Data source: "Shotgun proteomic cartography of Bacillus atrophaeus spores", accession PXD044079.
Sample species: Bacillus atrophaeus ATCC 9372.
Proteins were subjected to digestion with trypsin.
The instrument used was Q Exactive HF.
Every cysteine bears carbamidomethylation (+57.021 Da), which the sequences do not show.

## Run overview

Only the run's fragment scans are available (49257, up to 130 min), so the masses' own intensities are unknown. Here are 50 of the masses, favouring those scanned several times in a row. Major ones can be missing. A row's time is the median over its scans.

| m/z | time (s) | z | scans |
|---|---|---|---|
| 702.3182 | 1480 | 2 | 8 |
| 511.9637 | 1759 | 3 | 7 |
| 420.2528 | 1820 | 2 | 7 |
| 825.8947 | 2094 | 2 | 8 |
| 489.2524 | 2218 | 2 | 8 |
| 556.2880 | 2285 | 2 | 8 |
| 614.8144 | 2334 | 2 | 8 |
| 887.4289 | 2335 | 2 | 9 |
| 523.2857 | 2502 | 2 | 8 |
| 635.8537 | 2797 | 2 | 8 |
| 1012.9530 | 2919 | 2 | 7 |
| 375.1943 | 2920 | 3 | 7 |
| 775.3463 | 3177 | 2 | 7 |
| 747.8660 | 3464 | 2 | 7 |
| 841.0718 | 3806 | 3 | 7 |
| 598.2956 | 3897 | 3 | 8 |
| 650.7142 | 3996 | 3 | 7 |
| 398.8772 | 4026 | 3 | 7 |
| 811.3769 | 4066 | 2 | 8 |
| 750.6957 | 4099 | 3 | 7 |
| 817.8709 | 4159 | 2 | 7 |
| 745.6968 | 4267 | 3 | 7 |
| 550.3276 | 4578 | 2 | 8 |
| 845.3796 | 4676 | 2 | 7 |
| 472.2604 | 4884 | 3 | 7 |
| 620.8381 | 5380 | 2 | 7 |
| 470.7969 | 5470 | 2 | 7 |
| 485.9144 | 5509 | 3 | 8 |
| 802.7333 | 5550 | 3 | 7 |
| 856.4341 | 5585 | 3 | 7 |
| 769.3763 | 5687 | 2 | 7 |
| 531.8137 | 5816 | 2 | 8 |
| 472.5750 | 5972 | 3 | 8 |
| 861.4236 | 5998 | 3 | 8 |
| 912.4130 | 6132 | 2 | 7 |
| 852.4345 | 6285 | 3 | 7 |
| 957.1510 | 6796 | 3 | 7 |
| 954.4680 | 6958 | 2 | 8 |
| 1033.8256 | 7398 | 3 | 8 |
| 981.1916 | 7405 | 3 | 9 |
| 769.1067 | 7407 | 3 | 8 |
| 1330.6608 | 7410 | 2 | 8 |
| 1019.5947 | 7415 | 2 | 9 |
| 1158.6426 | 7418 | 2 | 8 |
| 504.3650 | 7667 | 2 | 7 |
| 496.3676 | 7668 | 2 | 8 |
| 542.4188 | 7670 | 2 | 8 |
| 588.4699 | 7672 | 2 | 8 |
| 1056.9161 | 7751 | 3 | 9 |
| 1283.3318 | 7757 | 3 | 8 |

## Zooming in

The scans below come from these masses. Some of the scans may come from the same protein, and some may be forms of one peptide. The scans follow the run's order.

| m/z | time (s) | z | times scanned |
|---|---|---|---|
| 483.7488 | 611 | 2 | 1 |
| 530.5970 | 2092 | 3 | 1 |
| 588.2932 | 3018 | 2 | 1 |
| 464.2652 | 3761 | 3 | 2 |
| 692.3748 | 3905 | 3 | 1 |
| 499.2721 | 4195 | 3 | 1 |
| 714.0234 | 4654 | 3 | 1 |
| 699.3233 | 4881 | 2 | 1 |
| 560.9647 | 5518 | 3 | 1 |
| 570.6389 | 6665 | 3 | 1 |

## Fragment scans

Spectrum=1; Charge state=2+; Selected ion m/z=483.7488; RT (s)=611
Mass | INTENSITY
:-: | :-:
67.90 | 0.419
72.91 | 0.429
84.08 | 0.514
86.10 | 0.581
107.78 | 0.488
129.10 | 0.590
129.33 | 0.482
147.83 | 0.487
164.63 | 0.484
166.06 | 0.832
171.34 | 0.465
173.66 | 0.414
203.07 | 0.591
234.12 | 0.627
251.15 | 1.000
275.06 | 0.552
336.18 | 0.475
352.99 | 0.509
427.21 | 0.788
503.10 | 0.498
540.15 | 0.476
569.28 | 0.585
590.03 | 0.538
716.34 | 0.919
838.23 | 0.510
Peak labels:
* 569.28 = y5
* 716.34 = y6
* 427.21 = y7++
* 251.15 = b2
* 129.10 = y1-H2O
* 84.08 = immonium K-NH3
* 86.10 = immonium L/I
Sequence: IHFHGNNK, highly likely
Protein: Diaminopimelate decarboxylase (lysA, A0ABM5LYD0)

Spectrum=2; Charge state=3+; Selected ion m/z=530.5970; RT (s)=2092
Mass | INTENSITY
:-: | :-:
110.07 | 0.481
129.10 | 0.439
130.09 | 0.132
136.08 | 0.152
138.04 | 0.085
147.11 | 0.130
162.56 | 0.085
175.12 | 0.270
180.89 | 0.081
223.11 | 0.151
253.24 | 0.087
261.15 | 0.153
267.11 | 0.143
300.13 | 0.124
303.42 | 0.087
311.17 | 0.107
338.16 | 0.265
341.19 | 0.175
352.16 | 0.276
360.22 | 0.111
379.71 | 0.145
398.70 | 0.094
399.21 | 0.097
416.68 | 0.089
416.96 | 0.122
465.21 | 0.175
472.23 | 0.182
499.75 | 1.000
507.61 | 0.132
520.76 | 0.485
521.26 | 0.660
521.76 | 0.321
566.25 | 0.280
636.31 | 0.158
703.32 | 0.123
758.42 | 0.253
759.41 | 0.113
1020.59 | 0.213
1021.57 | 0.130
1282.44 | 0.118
Peak labels:
* 147.11 = y1
* 261.15 = y2
* 360.22 = y3
* 758.42 = y7
* 379.71 = y7++
* 267.11 = b2
* 566.25 = b5
* 703.32 = b6
* 352.16 = b6++
* 416.68 = b7++
* 465.21 = b8++
* 129.10 = y1-H2O
* 130.09 = y1-NH3
* 300.13 = internal PMA
* 399.21 = internal PMAV
* 110.07 = immonium H
Sequence: HEIEGHEPMAVVNK, almost certain
Protein: YqiW (BATR1942_10305, A0ABN3ZBV6)

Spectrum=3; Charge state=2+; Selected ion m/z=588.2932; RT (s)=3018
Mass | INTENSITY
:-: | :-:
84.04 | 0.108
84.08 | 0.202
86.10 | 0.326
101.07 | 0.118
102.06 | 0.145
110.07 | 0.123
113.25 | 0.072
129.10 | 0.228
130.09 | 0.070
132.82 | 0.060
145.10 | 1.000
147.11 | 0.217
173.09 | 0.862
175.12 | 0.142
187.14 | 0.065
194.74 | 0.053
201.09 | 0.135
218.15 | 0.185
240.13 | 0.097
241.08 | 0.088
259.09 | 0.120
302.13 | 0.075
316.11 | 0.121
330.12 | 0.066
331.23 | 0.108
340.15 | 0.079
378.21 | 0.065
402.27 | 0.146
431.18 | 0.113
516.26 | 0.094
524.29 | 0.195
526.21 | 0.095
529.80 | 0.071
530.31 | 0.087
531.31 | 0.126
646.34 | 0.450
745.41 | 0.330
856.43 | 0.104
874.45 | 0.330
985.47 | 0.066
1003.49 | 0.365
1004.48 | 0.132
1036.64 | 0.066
Peak labels:
* 147.11 = y1
* 218.15 = y2
* 331.23 = y3
* 402.27 = y4
* 531.31 = y5
* 646.34 = y6
* 745.41 = y7
* 874.45 = y8
* 1003.49 = y9
* 173.09 = b2
* 302.13 = b3
* 431.18 = b4
* 129.10 = y1-H2O
* 130.09 = y1-NH3
* 856.43 = y8-H2O
* 985.47 = y9-H2O
* 145.10 = a2
* 201.09 = internal AE
* 241.08 = internal EE-H2O
* 259.09 = internal EE
* 316.11 = internal DEA
* 84.04 = immonium E-H2O
* 84.08 = immonium K-NH3
* 86.10 = immonium L/I
* 102.06 = immonium E
Sequence: TAEEVDEALAK, almost certain
Protein: YqiW (BATR1942_10305, A0ABN3ZBV6)

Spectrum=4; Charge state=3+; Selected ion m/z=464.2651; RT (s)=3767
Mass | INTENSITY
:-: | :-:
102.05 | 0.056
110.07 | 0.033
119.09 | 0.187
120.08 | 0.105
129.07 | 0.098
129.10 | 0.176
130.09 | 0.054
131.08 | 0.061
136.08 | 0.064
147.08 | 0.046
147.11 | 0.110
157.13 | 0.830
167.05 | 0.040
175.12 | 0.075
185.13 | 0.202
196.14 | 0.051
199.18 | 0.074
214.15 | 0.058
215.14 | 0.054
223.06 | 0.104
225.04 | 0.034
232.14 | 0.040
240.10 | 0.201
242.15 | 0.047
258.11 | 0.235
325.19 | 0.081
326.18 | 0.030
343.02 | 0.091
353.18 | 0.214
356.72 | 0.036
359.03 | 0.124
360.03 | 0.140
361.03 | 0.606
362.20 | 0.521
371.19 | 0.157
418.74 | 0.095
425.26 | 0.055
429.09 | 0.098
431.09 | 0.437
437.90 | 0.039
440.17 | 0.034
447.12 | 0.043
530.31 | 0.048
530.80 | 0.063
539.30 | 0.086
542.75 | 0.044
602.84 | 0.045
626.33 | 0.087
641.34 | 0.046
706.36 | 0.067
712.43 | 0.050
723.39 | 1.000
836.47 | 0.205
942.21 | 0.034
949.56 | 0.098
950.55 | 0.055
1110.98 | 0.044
Peak labels:
* 175.12 = y1
* 425.26 = y3
* 539.30 = y4
* 626.33 = y5
* 723.39 = y6
* 362.20 = y6++
* 836.47 = y7
* 418.74 = y7++
* 949.56 = y8
* 185.13 = b2
* 706.36 = y6-NH3
* 530.31 = y9-H2O++
* 530.80 = y9-NH3++
* 157.13 = a2
* 214.15 = internal QI-CO
* 240.10 = internal EQ-H2O
* 242.15 = internal QI
* 258.11 = internal EQ
* 353.18 = internal IEQ-H2O
* 371.19 = internal IEQ
* 102.05 = immonium E
* 110.07 = immonium H
Sequence: AIEQILPSNHIR, almost certain
Protein: Diaminopimelate decarboxylase (lysA, A0ABM5LYD0)

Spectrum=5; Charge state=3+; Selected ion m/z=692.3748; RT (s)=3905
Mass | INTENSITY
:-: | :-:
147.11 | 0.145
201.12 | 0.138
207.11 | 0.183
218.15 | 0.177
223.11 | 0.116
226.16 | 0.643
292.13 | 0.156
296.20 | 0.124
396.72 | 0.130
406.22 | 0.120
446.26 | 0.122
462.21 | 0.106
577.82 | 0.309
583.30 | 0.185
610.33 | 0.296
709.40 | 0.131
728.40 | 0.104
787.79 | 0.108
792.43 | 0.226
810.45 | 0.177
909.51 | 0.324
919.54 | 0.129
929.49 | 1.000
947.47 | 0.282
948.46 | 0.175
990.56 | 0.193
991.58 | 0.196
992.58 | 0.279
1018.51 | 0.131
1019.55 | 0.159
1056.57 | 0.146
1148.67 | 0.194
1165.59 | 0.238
Peak labels:
* 147.11 = y1
* 218.15 = y2
* 947.47 = y9
* 1018.51 = y10
* 1165.59 = y11
* 583.30 = y11++
* 610.33 = b5
* 709.40 = b6
* 810.45 = b7
* 909.51 = b8
* 1056.57 = b9
* 201.12 = y2-NH3
* 792.43 = b7-H2O
* 396.72 = b7-H2O++
* 446.26 = b8-H2O++
Sequence: RPDQLVTVFAGQDKEATAK selected as M+1, highly likely
Protein: YqiW (BATR1942_10305, A0ABN3ZBV6)

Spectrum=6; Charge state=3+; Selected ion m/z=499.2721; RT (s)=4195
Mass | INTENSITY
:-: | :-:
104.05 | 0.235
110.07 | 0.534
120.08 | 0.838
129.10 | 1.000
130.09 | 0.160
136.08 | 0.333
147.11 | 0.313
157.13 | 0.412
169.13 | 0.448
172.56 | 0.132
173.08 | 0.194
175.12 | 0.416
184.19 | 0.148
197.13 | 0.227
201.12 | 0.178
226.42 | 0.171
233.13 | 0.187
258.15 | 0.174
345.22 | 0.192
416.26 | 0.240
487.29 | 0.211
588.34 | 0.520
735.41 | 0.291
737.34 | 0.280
Peak labels:
* 175.12 = y1
* 345.22 = y3
* 416.26 = y4
* 487.29 = y5
* 588.34 = y6
* 735.41 = y7
* 120.08 = immonium F
Sequence: AKSFQQAFTAAGLR, highly likely
Protein: Diaminopimelate decarboxylase (lysA, A0ABM5LYD0)

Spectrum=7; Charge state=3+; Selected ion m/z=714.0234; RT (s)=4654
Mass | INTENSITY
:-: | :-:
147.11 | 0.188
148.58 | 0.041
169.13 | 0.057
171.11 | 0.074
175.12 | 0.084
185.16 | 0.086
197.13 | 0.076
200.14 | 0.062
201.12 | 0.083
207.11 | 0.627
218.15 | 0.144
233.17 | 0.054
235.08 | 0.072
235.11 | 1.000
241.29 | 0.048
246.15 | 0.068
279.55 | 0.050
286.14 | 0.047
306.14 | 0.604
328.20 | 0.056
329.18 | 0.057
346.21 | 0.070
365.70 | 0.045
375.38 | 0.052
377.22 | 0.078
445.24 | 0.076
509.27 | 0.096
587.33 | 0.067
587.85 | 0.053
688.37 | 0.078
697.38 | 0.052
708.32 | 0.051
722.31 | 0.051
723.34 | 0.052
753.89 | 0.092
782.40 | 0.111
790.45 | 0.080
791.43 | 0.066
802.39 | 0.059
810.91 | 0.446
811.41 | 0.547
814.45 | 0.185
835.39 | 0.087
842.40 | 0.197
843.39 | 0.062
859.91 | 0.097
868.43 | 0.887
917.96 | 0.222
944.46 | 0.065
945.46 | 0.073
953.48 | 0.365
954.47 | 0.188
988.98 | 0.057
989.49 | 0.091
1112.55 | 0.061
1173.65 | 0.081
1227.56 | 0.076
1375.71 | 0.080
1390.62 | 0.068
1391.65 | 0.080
Peak labels:
* 147.11 = y1
* 218.15 = y2
* 346.21 = y3
* 509.27 = y4
* 790.45 = y7
* 1173.65 = y10
* 587.33 = y10++
* 1375.71 = y12
* 688.37 = y12++
* 753.89 = y13++
* 782.40 = y14++
* 810.91 = y15++
* 868.43 = y16++
* 917.96 = y17++
* 953.48 = y18++
* 988.98 = y19++
* 235.11 = b2
* 306.14 = b3
* 200.14 = y2-H2O
* 201.12 = y2-NH3
* 328.20 = y3-H2O
* 329.18 = y3-NH3
* 802.39 = y15-NH3++
* 859.91 = y16-NH3++
* 944.46 = y18-H2O++
* 207.11 = a2
* 171.11 = internal AV
* 286.14 = internal AVD
* 445.24 = internal PALY
* 811.41 = y15++ isotope
* 989.49 = y19++ isotope
Sequence: YAAVDGGMSDNIRPALYQAK, almost certain
Protein: Diaminopimelate decarboxylase (lysA, A0ABM5LYD0)

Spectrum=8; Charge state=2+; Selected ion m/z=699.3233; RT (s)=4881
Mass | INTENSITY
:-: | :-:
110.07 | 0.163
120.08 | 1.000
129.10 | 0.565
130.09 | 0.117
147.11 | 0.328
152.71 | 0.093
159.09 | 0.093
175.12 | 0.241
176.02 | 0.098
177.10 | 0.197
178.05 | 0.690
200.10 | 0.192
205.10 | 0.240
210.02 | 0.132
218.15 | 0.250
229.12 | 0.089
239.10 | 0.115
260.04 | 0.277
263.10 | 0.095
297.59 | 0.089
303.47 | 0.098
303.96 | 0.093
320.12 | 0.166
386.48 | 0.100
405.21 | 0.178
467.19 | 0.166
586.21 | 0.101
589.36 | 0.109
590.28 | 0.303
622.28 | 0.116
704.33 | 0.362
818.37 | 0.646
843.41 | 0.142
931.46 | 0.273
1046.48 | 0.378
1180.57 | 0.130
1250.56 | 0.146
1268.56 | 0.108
Peak labels:
* 175.12 = y1
* 405.21 = y3
* 590.28 = y5
* 704.33 = y6
* 818.37 = y7
* 931.46 = y8
* 1046.48 = y9
* 1250.56 = y11
* 205.10 = b2
* 467.19 = b4
* 177.10 = a2
* 229.12 = internal DL
* 263.10 = internal FD
* 320.12 = internal GFD
* 120.08 = immonium F
Sequence: FGFDLNNGQTER, almost certain
Protein: Diaminopimelate decarboxylase (lysA, A0ABM5LYD0)

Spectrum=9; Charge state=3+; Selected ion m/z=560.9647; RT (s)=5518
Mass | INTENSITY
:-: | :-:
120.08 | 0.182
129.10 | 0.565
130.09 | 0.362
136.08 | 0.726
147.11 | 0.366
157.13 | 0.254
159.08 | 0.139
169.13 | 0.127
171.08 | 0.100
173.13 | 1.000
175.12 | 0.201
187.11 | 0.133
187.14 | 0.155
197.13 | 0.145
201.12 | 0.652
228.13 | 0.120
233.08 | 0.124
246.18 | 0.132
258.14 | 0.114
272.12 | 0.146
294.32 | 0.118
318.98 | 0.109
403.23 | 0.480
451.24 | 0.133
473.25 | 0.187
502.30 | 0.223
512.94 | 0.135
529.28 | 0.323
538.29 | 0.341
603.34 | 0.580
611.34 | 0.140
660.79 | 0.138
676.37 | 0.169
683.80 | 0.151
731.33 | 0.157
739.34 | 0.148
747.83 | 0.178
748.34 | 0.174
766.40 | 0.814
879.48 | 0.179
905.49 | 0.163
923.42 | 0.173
Peak labels:
* 147.11 = y1
* 403.23 = y4
* 502.30 = y5
* 603.34 = y6
* 766.40 = y7
* 879.48 = y8
* 201.12 = b2
* 129.10 = y1-H2O
* 130.09 = y1-NH3
* 258.14 = y2-NH3
* 173.13 = a2
* 159.08 = internal GT
* 228.13 = internal VGA
* 272.12 = internal VGD
* 136.08 = immonium Y
Sequence: SLVGDAGTTLYTVGAQK, highly likely
Protein: Diaminopimelate decarboxylase (lysA, A0ABM5LYD0)

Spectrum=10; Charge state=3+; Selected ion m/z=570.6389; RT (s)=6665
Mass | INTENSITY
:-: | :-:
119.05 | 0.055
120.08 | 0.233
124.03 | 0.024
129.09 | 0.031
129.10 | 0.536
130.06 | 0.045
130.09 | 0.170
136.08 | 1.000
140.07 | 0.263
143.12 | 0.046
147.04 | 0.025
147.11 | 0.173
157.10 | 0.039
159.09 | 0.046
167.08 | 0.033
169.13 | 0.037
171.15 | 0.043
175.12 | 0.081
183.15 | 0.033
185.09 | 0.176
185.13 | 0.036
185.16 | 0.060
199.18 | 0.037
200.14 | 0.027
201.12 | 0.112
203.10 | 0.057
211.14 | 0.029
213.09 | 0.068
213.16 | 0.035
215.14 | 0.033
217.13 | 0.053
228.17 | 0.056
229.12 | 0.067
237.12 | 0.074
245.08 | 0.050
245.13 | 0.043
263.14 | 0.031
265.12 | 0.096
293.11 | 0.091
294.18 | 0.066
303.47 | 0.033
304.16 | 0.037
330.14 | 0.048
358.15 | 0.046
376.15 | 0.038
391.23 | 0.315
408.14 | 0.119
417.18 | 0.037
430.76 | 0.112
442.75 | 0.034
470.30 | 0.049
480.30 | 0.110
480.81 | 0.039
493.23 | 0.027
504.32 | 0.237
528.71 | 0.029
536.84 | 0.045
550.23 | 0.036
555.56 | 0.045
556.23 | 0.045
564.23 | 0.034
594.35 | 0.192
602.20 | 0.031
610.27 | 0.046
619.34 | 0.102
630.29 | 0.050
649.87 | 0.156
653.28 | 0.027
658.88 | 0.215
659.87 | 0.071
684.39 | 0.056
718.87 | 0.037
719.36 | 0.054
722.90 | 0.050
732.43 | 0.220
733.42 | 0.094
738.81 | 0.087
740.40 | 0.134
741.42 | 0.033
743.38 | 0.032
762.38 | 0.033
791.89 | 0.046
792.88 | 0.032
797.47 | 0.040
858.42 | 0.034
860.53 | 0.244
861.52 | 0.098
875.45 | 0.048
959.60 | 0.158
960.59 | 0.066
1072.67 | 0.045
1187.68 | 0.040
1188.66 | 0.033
Peak labels:
* 147.11 = y1
* 294.18 = y2
* 391.23 = y3
* 504.32 = y4
* 619.34 = y5
* 732.43 = y6
* 860.53 = y7
* 430.76 = y7++
* 959.60 = y8
* 480.30 = y8++
* 1072.67 = y9
* 536.84 = y9++
* 594.35 = y10++
* 658.88 = y11++
* 740.40 = y12++
* 129.10 = y1-H2O
* 130.09 = y1-NH3
* 649.87 = y11-H2O++
* 213.09 = b2-H2O
* 376.15 = b3-H2O
* 203.10 = a2
* 183.15 = internal LP-CO
* 185.16 = internal IV-CO
* 201.12 = internal DI-CO
* 211.14 = internal LP
* 213.16 = internal IV
* 217.13 = internal PF-CO
* 228.17 = internal VK
* 229.12 = internal DI
* 237.12 = internal TY-CO
* 245.08 = internal ED
* 245.13 = internal PF
* 265.12 = internal TY
* 293.11 = internal YE
* 408.14 = internal YED
* 470.30 = internal KLDL
* 120.08 = immonium F
* 136.08 = immonium Y
Sequence: ETYEDIVKLDLPFK, almost certain
Protein: Diaminopimelate decarboxylase (lysA, A0ABM5LYD0)

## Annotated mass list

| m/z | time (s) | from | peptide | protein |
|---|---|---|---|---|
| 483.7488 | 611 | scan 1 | IHFHGNNK | lysA |
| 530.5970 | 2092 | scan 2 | HEIEGHEPMAVVNK | YqiW (A0ABN3ZBV6) |
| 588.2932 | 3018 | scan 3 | TAEEVDEALAK | YqiW (A0ABN3ZBV6) |
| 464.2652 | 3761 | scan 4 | AIEQILPSNHIR | lysA |
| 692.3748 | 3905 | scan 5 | RPDQLVTVFAGQDKEATAK selected as M+1 | YqiW (A0ABN3ZBV6) |
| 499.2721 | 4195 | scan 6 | AKSFQQAFTAAGLR | lysA |
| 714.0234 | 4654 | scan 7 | YAAVDGGMSDNIRPALYQAK | lysA |
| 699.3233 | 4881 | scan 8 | FGFDLNNGQTER | lysA |
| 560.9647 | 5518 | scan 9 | SLVGDAGTTLYTVGAQK | lysA |
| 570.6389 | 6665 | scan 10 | ETYEDIVKLDLPFK | lysA |

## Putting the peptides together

- Scans 1, 4, 6, 7, 8, 9 and 10: 7 peptides of Diaminopimelate decarboxylase (lysA, A0ABM5LYD0). These scans cover residues 45-58, 105-112, 177-200, 294-310, 318-337 and 421-434 of its 439 residues.
- Scans 2, 3 and 5: 3 peptides of YqiW (BATR1942_10305, A0ABN3ZBV6). These scans cover residues 30-40, 72-90 and 120-133 of its 145 residues.